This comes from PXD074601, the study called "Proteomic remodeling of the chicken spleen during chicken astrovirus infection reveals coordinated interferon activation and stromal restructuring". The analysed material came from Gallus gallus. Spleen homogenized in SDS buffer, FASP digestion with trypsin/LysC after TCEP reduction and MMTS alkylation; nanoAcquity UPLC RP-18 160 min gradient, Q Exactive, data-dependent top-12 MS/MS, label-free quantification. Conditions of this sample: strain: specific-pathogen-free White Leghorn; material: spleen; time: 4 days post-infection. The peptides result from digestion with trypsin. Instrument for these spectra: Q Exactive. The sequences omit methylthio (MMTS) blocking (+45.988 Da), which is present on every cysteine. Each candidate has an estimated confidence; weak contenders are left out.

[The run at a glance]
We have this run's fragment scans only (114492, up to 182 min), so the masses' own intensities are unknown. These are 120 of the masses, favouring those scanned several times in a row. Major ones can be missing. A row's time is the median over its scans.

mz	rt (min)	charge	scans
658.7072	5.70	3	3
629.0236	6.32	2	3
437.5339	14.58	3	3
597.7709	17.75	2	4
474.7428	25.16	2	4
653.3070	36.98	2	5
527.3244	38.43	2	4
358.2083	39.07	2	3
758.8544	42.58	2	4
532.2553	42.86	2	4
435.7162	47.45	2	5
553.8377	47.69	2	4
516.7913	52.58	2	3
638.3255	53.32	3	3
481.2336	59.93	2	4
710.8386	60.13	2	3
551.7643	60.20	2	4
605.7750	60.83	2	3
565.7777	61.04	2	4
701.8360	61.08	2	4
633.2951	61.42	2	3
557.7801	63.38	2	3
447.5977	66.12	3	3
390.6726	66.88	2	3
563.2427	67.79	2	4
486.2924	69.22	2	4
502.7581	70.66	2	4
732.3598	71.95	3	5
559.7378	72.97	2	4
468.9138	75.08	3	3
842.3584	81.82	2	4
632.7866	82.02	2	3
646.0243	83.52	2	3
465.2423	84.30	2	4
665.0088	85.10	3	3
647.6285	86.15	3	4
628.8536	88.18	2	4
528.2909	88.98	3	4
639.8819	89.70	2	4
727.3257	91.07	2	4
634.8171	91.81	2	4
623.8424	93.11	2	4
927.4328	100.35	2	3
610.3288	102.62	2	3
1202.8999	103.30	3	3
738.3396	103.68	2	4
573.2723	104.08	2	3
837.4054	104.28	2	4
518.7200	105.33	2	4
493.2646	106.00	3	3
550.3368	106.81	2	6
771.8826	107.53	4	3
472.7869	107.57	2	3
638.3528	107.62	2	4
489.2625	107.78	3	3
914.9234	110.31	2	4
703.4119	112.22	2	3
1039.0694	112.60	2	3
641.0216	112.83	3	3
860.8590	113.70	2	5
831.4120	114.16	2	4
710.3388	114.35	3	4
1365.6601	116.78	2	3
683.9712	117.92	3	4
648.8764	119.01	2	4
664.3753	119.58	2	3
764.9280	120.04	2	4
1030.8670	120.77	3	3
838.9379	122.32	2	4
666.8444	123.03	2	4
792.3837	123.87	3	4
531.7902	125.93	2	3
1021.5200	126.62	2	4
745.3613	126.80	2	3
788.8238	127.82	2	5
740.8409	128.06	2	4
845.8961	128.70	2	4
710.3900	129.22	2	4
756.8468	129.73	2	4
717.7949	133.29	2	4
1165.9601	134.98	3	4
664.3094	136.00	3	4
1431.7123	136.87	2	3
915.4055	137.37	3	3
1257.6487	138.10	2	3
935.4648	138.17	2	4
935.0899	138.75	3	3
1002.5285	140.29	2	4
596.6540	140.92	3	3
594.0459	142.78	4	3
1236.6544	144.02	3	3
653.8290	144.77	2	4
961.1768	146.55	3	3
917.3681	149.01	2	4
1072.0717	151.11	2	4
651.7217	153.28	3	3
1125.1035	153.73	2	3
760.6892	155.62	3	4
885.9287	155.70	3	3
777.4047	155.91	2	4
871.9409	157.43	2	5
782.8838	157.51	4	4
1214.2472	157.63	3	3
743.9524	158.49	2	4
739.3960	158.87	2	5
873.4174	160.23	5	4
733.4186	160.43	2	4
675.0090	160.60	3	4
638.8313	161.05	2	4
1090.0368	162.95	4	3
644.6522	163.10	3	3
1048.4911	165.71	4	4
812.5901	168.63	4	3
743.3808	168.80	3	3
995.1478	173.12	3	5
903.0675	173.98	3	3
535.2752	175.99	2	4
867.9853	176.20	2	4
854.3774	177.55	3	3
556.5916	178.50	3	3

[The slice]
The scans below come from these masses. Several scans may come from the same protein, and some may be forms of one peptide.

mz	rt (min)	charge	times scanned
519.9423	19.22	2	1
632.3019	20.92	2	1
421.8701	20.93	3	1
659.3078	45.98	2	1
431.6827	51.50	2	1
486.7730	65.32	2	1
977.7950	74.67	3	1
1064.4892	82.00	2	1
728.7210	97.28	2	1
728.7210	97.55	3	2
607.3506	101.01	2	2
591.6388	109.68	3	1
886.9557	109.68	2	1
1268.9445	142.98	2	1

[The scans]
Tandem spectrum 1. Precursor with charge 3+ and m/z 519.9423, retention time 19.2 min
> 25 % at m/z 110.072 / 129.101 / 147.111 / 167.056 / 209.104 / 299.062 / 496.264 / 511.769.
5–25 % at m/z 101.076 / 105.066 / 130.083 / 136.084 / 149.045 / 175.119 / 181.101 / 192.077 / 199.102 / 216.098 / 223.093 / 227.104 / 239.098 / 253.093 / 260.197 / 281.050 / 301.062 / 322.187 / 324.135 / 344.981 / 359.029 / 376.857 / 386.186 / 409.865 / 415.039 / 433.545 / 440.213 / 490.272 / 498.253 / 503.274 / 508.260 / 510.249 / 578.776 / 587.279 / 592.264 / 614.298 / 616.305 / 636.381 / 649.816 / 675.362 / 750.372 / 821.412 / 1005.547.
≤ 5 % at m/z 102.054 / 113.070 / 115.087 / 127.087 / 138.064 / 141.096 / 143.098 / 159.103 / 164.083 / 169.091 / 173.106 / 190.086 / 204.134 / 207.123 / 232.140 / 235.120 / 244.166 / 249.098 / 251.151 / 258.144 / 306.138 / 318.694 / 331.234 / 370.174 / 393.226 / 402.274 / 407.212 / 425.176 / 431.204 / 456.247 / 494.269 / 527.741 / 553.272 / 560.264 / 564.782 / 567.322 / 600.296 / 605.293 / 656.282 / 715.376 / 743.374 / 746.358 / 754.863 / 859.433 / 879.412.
Peptide call: HLLEWGADPHALAK (confidence 80%)
Fragment annotation:
* 102.054 = imm(E)
* 110.072 = imm(H)
* 129.101 = y1-H2O
* 147.111 = y1
* 251.151 = b2
* 318.694 = y6++
* 331.234 = y3
* 402.274 = y4
* 510.249 = b9++
* 578.776 = b10++
* 605.293 = b11-H2O++
* 614.298 = b11++
* 636.381 = y6

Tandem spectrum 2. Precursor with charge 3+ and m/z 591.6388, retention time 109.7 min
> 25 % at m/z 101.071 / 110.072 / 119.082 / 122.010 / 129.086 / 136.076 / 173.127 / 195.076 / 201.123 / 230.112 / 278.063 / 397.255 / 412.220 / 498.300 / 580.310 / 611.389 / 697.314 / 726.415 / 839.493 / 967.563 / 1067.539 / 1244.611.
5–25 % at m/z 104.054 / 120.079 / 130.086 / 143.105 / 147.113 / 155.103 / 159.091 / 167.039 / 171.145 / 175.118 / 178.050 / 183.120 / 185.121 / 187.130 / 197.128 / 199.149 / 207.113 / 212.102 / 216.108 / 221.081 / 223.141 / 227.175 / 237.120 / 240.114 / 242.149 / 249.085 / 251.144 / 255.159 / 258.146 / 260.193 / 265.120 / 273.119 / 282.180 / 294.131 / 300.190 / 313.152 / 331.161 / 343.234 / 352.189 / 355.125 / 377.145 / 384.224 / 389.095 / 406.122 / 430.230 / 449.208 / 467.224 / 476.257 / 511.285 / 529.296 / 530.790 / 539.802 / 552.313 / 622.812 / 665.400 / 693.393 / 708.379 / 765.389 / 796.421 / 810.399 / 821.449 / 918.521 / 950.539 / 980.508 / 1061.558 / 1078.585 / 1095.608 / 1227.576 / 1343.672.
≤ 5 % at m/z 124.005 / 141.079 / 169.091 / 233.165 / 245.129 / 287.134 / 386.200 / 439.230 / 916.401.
Peptide call: TQTVVCQQLDLTHLK (confidence 99%)
Fragment annotation:
* 101.071 = imm(Q)
* 110.072 = imm(H)
* 130.086 = y1-NH3
* 147.113 = y1
* 212.102 = b2-H2O
* 230.112 = b2
* 260.193 = y2
* 282.180 = internal TVV-H2O
* 300.190 = internal TVV
* 313.152 = b3-H2O
* 331.161 = b3
* 397.255 = y3
* 406.122 = internal CQQ
* 412.220 = b4-H2O
* 430.230 = b4
* 467.224 = internal DLTH
* 498.300 = y4
* 511.285 = b5-H2O
* 529.296 = b5
* 539.802 = y9-NH3++
* 611.389 = y5
* 622.812 = y10++
* 726.415 = y6
* 839.493 = y7
* 916.401 = b8-H2O
* 950.539 = y8-NH3
* 967.563 = y8
* 1078.585 = y9-NH3
* 1095.608 = y9
* 1227.576 = y10-NH3
* 1244.611 = y10
* 1343.672 = y11
Likely interfering peptide: ISGLIYEETR [z=2] - y1 175.118, b2 201.123, b3 258.146, y5 697.314, y6 810.399, y8 980.508, y9 1067.539

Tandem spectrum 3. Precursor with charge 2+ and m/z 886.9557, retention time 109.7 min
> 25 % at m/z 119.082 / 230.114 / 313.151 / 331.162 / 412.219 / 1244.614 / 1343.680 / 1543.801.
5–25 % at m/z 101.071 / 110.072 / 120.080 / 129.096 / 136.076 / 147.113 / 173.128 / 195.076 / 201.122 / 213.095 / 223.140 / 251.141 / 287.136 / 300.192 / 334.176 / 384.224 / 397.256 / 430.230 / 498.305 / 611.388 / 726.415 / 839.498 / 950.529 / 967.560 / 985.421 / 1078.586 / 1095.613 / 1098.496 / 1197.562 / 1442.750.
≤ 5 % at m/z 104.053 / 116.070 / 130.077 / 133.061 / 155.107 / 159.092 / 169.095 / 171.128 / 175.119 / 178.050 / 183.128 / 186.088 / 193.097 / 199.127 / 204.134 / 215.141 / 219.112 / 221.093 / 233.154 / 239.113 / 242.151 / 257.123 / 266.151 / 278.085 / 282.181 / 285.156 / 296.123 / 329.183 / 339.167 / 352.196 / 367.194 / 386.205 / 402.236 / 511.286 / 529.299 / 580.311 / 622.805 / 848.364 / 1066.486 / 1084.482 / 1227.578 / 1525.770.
The same neutral mass as scan 2, at another charge and at about the same time. The peaks in common include that scan's y5, y6, y7, y8, y9, y10, y10++ and y11.
Peptide call: TQTVVCQQLDLTHLK (confidence 99%)
Fragment annotation:
* 101.071 = imm(Q)
* 110.072 = imm(H)
* 147.113 = y1
* 173.128 = internal TV-CO
* 201.122 = internal TV
* 215.141 = internal LT
* 230.114 = b2
* 239.113 = internal TH
* 242.151 = internal QL
* 257.123 = internal QQ
* 282.181 = internal TVV-H2O
* 300.192 = internal TVV
* 313.151 = b3-H2O
* 329.183 = internal QTV
* 331.162 = b3
* 352.196 = internal LTH
* 397.256 = y3
* 402.236 = a4
* 412.219 = b4-H2O
* 430.230 = b4
* 498.305 = y4
* 511.286 = b5-H2O
* 529.299 = b5
* 611.388 = y5
* 622.805 = y10++
* 726.415 = y6
* 839.498 = y7
* 950.529 = y8-NH3
* 967.560 = y8
* 1078.586 = y9-NH3
* 1095.613 = y9
* 1227.578 = y10-NH3
* 1244.614 = y10
* 1343.680 = y11
* 1442.750 = y12
* 1543.801 = y13

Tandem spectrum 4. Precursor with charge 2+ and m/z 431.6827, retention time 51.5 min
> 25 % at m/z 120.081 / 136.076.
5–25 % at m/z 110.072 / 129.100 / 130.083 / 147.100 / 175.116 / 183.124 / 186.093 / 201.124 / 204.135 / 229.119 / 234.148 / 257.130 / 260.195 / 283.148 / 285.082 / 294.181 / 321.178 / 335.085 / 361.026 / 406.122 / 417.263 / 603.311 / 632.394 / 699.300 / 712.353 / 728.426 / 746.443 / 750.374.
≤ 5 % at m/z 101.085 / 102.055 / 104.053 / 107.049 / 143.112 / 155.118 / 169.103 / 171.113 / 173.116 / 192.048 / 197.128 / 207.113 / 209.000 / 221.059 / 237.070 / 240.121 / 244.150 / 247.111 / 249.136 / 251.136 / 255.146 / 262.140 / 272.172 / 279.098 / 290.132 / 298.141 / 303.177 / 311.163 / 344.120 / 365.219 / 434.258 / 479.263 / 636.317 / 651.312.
Peptide call: YCANAFK (confidence 95%)
Fragment annotation:
* 120.081 = imm(F)
* 136.076 = imm(Y)
* 294.181 = y2
* 335.085 = internal CAN
* 365.219 = y3
* 406.122 = internal CANA
* 479.263 = y4
* 699.300 = y6

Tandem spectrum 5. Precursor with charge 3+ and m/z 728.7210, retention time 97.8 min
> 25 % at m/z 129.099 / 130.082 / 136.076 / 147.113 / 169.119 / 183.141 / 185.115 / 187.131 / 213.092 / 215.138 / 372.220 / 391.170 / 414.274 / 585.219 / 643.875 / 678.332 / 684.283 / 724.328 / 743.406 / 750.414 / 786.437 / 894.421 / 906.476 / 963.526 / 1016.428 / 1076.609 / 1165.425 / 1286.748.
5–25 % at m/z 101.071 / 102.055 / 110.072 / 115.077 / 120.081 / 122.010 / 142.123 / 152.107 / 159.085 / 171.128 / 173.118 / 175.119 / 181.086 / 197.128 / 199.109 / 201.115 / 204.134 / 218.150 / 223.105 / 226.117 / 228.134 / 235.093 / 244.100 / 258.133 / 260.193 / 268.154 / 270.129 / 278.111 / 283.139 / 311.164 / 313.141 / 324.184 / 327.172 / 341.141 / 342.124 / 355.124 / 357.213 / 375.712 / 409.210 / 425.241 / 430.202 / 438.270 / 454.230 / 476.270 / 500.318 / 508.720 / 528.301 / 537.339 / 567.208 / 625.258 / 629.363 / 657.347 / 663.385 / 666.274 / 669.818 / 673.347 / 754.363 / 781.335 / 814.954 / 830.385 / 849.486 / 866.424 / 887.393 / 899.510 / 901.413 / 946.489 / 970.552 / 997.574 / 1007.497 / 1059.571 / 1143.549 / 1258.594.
Peptide call: LTPDEGGEVPILNVSYKPQK (confidence 99%)
Fragment annotation:
* 101.071 = imm(Q)
* 102.055 = imm(E)
* 136.076 = imm(Y)
* 147.113 = y1
* 197.128 = b2-H2O
* 215.138 = b2
* 372.220 = y3
* 375.712 = y6++
* 409.210 = b4-H2O
* 425.241 = y7++
* 438.270 = internal PILN
* 500.318 = y4
* 537.339 = internal PILNV
* 585.219 = internal PDEGGE
* 643.875 = y11++
* 657.347 = y18+++
* 663.385 = y5
* 750.414 = y6
* 781.335 = b8-H2O
* 786.437 = y14++
* 814.954 = y15++
* 849.486 = y7
* 946.489 = y8-NH3
* 963.526 = y8
* 1059.571 = y9-NH3
* 1076.609 = y9
* 1286.748 = y11

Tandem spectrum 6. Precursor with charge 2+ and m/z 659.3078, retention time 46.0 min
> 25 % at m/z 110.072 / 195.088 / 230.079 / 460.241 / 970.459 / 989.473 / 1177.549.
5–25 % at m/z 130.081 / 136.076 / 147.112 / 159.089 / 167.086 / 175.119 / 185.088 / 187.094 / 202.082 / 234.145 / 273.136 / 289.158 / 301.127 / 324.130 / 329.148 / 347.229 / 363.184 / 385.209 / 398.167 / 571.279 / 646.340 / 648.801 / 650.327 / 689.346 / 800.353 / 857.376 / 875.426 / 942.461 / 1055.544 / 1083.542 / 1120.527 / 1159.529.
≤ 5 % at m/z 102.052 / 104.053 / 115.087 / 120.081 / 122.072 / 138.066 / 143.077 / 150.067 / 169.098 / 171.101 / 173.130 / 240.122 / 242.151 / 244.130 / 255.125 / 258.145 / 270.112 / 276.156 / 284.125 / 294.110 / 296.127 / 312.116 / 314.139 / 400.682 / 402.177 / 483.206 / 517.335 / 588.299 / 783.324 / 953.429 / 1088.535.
Peptide call: NDVNWTQPSEK (confidence 99%)
Fragment annotation:
* 147.112 = y1
* 159.089 = imm(W)
* 202.082 = a2
* 230.079 = b2
* 258.145 = y2-H2O
* 276.156 = y2
* 312.116 = b3-NH3
* 329.148 = b3
* 363.184 = y3
* 402.177 = internal NWT
* 460.241 = y4
* 571.279 = y5-NH3
* 588.299 = y5
* 689.346 = y6
* 875.426 = y7
* 989.473 = y8
* 1088.535 = y9

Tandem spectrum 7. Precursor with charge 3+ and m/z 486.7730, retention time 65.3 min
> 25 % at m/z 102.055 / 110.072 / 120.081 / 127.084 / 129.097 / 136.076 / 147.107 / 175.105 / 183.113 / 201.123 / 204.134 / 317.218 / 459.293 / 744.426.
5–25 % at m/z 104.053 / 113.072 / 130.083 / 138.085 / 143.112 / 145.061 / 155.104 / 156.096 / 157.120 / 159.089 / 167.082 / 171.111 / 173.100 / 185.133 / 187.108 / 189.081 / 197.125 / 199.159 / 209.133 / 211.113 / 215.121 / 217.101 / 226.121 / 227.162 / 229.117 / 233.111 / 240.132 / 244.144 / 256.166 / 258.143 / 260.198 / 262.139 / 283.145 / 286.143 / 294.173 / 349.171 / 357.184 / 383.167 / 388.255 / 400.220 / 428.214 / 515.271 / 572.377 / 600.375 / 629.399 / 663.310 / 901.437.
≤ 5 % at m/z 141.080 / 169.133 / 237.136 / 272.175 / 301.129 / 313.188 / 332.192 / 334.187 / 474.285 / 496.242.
Peptide call: none found

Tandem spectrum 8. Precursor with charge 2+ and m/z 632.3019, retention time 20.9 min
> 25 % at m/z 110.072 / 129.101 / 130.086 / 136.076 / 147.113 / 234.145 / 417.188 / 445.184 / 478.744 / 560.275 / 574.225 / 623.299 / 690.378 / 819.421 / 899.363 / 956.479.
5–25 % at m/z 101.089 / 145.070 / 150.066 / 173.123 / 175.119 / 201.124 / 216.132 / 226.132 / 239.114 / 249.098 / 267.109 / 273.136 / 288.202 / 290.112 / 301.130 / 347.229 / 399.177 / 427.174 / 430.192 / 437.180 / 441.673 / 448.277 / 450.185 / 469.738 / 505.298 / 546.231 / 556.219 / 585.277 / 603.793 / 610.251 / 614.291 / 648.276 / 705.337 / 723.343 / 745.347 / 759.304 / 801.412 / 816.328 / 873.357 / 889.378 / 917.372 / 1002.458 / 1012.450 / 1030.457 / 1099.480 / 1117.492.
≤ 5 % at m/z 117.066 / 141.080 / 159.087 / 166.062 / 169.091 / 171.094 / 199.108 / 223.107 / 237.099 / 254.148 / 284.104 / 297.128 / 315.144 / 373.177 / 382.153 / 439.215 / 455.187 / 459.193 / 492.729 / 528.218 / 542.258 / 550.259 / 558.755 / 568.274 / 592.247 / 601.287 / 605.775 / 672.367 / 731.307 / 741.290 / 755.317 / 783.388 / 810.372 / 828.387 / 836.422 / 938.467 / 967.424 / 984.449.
Peptide call: GSYHEGQGTLSK (confidence 99%)
Fragment annotation:
* 110.072 = imm(H)
* 117.066 = a2
* 129.101 = y1-H2O
* 130.086 = y1-NH3
* 136.076 = imm(Y)
* 147.113 = y1
* 201.124 = internal LS
* 216.132 = y2-H2O
* 234.145 = y2
* 239.114 = internal HE-CO
* 249.098 = internal HE-H2O
* 267.109 = internal HE
* 273.136 = internal YH-CO
* 290.112 = b3-H2O
* 301.130 = internal YH
* 347.229 = y3
* 417.188 = a4
* 427.174 = b4-H2O
* 445.184 = b4
* 448.277 = y4
* 450.185 = b9-H2O++
* 459.193 = b9++
* 469.738 = y9-H2O++
* 478.744 = y9++
* 505.298 = y5
* 546.231 = a5
* 556.219 = b5-H2O
* 560.275 = y10++
* 574.225 = b5
* 603.793 = y11++
* 623.299 = p-H2O++
* 672.367 = y7-H2O
* 690.378 = y7
* 731.307 = a7
* 741.290 = b7-H2O
* 759.304 = b7
* 801.412 = y8-H2O
* 816.328 = b8
* 819.421 = y8
* 889.378 = a9
* 899.363 = b9-H2O
* 917.372 = b9
* 938.467 = y9-H2O
* 956.479 = y9
* 1002.458 = a10
* 1012.450 = b10-H2O
* 1030.457 = b10
* 1099.480 = b11-H2O
* 1117.492 = b11

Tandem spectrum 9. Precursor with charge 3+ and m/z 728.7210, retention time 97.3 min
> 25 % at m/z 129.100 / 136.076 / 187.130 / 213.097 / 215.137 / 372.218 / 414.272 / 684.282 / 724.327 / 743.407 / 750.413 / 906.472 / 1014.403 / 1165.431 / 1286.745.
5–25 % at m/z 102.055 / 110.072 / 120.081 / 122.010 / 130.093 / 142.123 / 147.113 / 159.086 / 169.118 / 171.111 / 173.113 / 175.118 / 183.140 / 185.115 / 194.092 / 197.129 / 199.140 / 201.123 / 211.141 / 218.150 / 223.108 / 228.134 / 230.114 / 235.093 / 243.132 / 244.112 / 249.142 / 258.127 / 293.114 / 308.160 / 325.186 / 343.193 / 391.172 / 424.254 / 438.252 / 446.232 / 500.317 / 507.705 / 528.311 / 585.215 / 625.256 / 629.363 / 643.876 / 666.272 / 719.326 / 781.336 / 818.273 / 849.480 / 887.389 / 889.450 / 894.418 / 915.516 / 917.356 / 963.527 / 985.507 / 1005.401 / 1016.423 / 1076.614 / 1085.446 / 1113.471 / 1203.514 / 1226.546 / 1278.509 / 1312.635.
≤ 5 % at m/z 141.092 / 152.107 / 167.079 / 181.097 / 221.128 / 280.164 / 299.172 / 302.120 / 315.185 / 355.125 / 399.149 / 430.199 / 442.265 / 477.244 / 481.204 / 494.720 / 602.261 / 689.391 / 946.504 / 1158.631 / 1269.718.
Same precursor as scan 5. Recurring here: scan 5's y3, y4, y6, y7, y8, y9, y11 and y11++.
Peptide call: LTPDEGGEVPILNVSYKPQK (confidence 90%)
Fragment annotation:
* 102.055 = imm(E)
* 136.076 = imm(Y)
* 147.113 = y1
* 197.129 = b2-H2O
* 215.137 = b2
* 372.218 = y3
* 399.149 = internal PDEG
* 500.317 = y4
* 585.215 = internal PDEGGE
* 643.876 = y11++
* 750.413 = y6
* 781.336 = b8-H2O
* 849.480 = y7
* 946.504 = y8-NH3
* 963.527 = y8
* 985.507 = y18++
* 1076.614 = y9
* 1269.718 = y11-NH3
* 1286.745 = y11
Likely interfering peptide: VEDHSGVYECIYNTNPVAK [z=3] - y2 218.150, y4 414.272, b4 481.204, y5 528.311, b6 625.256, y6 629.363, b7 724.327, y7 743.407, b8 887.389, y8 906.472, b9 1016.423, b10 1165.431, b11 1278.509

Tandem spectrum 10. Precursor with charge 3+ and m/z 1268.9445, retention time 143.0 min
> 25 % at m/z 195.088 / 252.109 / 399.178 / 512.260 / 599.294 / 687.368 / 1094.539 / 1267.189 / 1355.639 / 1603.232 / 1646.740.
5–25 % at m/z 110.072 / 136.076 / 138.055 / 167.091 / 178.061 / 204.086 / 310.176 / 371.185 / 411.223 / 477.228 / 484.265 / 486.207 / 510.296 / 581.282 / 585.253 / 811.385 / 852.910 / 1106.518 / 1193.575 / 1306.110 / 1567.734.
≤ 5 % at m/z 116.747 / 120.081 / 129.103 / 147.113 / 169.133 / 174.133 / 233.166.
Peptide call: GHGFISPADGGPDIFVHISDIEGEYVPVSGDEVTYK selected as M+1 (confidence 90%)
Fragment annotation:
* 110.072 = imm(H)
* 120.081 = imm(F)
* 129.103 = y1-H2O
* 136.076 = imm(Y)
* 147.113 = y1
* 167.091 = a2
* 195.088 = b2
* 252.109 = b3
* 310.176 = y2
* 371.185 = a4
* 399.178 = b4
* 411.223 = y3
* 484.265 = a5
* 510.296 = y4
* 512.260 = b5
* 581.282 = b6-H2O
* 585.253 = internal PVSGDE
* 599.294 = b6
* 811.385 = y7
* 852.910 = b17++
* 1094.539 = y10
* 1306.110 = b25++
* 1355.639 = b26++

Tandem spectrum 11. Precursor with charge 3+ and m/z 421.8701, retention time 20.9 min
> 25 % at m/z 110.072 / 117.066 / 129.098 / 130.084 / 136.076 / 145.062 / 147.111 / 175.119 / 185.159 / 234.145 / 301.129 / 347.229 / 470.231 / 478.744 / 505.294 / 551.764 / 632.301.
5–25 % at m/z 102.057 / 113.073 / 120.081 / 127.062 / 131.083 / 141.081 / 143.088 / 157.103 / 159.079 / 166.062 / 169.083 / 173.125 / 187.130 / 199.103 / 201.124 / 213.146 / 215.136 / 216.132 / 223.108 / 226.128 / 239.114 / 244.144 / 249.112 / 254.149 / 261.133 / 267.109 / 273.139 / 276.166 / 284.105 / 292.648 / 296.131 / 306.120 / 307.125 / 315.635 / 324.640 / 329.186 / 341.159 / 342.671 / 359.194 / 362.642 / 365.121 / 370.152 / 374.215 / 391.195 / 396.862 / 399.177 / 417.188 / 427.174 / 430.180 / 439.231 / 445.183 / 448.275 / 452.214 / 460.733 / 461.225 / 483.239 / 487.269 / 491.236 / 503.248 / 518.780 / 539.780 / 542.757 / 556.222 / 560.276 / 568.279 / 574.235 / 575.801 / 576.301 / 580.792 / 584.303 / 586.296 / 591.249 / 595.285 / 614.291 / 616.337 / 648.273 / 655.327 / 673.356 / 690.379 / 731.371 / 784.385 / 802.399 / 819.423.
The same neutral mass as scan 8, at another charge and at about the same time. Recurring here: scan 8's y2, y3, y4, y5, y7, y8, y9++ and y10++.
Peptide call: GSYHEGQGTLSK (confidence 99%)
Fragment annotation:
* 102.057 = imm(E)
* 110.072 = imm(H)
* 117.066 = a2
* 130.084 = y1-NH3
* 136.076 = imm(Y)
* 145.062 = b2
* 147.111 = y1
* 201.124 = internal LS
* 216.132 = y2-H2O
* 234.145 = y2
* 239.114 = internal HE-CO
* 244.144 = y5-H2O++
* 267.109 = internal HE
* 301.129 = internal YH
* 307.125 = b6-H2O++
* 347.229 = y3
* 359.194 = internal GTLS
* 417.188 = a4
* 427.174 = b4-H2O
* 445.183 = b4
* 448.275 = y4
* 470.231 = y9-NH3++
* 478.744 = y9++
* 505.294 = y5
* 551.764 = y10-NH3++
* 556.222 = b5-H2O
* 560.276 = y10++
* 595.285 = y11-NH3++
* 616.337 = y6-NH3
* 632.301 = p++
* 673.356 = y7-NH3
* 690.379 = y7
* 802.399 = y8-NH3
* 819.423 = y8

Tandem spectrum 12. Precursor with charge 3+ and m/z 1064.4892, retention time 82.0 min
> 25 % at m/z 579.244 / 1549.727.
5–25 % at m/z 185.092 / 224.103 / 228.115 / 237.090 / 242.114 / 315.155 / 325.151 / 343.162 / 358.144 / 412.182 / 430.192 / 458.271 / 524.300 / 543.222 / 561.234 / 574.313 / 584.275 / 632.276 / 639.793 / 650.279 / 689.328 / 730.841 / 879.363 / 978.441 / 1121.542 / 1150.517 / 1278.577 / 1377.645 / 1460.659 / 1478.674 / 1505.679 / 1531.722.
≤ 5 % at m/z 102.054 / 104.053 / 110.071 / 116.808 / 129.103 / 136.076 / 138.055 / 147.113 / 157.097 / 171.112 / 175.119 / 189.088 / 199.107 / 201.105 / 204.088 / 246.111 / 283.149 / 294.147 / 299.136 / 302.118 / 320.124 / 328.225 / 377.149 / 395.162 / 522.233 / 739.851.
Peptide call: no reliable match

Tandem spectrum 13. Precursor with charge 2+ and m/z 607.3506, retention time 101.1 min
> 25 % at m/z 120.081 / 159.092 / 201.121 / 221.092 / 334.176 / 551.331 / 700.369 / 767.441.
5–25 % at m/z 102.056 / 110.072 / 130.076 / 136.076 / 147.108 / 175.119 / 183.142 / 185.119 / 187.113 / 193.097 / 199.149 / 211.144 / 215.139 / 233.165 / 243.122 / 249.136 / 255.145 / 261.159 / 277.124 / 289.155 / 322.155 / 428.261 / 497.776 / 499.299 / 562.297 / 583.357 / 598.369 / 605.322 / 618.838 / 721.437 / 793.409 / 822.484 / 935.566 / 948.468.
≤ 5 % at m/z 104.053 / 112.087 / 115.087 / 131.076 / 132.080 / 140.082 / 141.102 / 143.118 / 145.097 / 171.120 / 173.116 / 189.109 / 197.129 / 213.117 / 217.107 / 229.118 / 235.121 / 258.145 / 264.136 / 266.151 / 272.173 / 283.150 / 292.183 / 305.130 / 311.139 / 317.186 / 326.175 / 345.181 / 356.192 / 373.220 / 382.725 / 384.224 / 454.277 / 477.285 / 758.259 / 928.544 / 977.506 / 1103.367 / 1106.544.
Peptide call: GYLIPSPLPTR (confidence 95%)
Fragment annotation:
* 112.087 = imm(R-NH3)
* 136.076 = imm(Y)
* 175.119 = y1
* 193.097 = a2
* 221.092 = b2
* 292.183 = y5++
* 334.176 = b3
* 356.192 = y3-NH3
* 373.220 = y3
* 384.224 = y7++
* 583.357 = y5
* 767.441 = y7

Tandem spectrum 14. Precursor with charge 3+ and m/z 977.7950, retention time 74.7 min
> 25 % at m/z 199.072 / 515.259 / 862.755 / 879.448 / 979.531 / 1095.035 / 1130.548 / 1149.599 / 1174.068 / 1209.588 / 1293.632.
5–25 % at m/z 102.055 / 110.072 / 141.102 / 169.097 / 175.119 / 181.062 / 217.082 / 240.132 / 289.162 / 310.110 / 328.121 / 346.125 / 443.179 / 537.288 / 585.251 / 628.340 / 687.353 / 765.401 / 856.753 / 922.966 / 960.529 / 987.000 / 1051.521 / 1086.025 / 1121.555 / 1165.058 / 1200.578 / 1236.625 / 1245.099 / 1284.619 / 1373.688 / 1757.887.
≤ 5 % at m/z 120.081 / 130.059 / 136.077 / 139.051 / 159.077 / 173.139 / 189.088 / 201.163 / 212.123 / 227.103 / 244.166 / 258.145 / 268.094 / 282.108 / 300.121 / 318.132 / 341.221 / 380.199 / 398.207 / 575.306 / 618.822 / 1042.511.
Peptide call: (ac)-SSEPAASASEQSPSSLHSPSSLHLPENR (confidence 99%)
Fragment annotation:
* 102.055 = a1
* 110.072 = imm(H)
* 141.102 = internal PA-CO
* 159.077 = internal AS
* 169.097 = internal PA
* 175.119 = y1
* 189.088 = a2
* 199.072 = b2-H2O
* 217.082 = b2
* 227.103 = internal EP
* 289.162 = y2
* 318.132 = a3
* 346.125 = b3
* 398.207 = internal PAASA
* 443.179 = b4
* 515.259 = y4
* 575.306 = y10++
* 585.251 = b6
* 618.822 = y11++
* 628.340 = y5
* 687.353 = y12++
* 765.401 = y6
* 862.755 = y25+++
* 879.448 = y16++
* 922.966 = y17++
* 987.000 = y18++
* 1042.511 = y19-H2O++
* 1051.521 = y19++
* 1086.025 = y20-H2O++
* 1095.035 = y20++
* 1121.555 = y21-H2O++
* 1130.548 = y21++
* 1149.599 = y10
* 1165.058 = y22-H2O++
* 1174.068 = y22++
* 1200.578 = y23-H2O++
* 1209.588 = y23++
* 1236.625 = y11
* 1245.099 = y24++
* 1284.619 = y25-H2O++
* 1293.632 = y25++
* 1373.688 = y12
* 1757.887 = y16

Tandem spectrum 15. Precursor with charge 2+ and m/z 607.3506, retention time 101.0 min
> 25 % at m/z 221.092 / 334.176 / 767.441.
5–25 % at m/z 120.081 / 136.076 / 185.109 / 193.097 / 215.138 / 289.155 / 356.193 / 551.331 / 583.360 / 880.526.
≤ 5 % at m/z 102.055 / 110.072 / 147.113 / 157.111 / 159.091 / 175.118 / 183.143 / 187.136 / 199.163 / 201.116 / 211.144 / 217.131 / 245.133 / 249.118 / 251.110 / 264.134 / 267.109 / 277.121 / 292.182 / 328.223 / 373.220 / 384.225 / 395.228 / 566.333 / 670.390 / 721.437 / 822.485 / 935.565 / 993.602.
Same precursor as scan 13 and at about the same time. The peaks in common include scan 13's b2, b3, y1, y3, y5, y5++, y7 and y7++.
Peptide call: GYLIPSPLPTR (confidence 99%)
Fragment annotation:
* 136.076 = imm(Y)
* 175.118 = y1
* 193.097 = a2
* 211.144 = internal IP
* 221.092 = b2
* 292.182 = y5++
* 334.176 = b3
* 356.193 = y3-NH3
* 373.220 = y3
* 384.225 = y7++
* 395.228 = internal IPSP
* 566.333 = y5-NH3
* 583.360 = y5
* 670.390 = y6
* 767.441 = y7
* 880.526 = y8
* 993.602 = y9

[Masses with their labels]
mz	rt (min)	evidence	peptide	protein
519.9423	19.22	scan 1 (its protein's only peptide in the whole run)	HLLEWGADPHALAK (uncertain)	Uncharacterized protein (Q5ZKT2), if the peptide is right (rests on one peptide)
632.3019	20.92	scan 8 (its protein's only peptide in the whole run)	GSYHEGQGTLSK	MBP (rests on one peptide)
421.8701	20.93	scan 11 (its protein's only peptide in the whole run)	GSYHEGQGTLSK	MBP (rests on one peptide)
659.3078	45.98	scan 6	NDVNWTQPSEK	PICALM
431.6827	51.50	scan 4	YCANAFK	ABCE1
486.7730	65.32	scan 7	unknown	-
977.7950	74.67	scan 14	(ac)-SSEPAASASEQSPSSLHSPSSLHLPENR	CARHSP1
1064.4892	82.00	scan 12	unknown	-
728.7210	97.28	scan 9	LTPDEGGEVPILNVSYKPQK	ABCE1
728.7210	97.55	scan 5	LTPDEGGEVPILNVSYKPQK	ABCE1
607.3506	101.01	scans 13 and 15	GYLIPSPLPTR	CARHSP1
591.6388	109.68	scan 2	TQTVVCQQLDLTHLK	ABCE1
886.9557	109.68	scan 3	TQTVVCQQLDLTHLK	ABCE1
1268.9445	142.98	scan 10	GHGFISPADGGPDIFVHISDIEGEYVPVSGDEVTYK selected as M+1	CARHSP1

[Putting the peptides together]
- Scans 2, 3, 4, 5 and 9: 3 peptides of ATP-binding cassette sub-family E member 1 (ABCE1, A0A8V0XQE6). These scans cover residues 87-93, 196-210 and 396-415 of its 601 residues.
- Scans 10, 13, 14 and 15: 3 peptides of Calcium regulated heat stable protein 1 (CARHSP1, A0A8V0Z094). These scans cover residues 35-62, 74-84 and 113-148 of its 185 residues.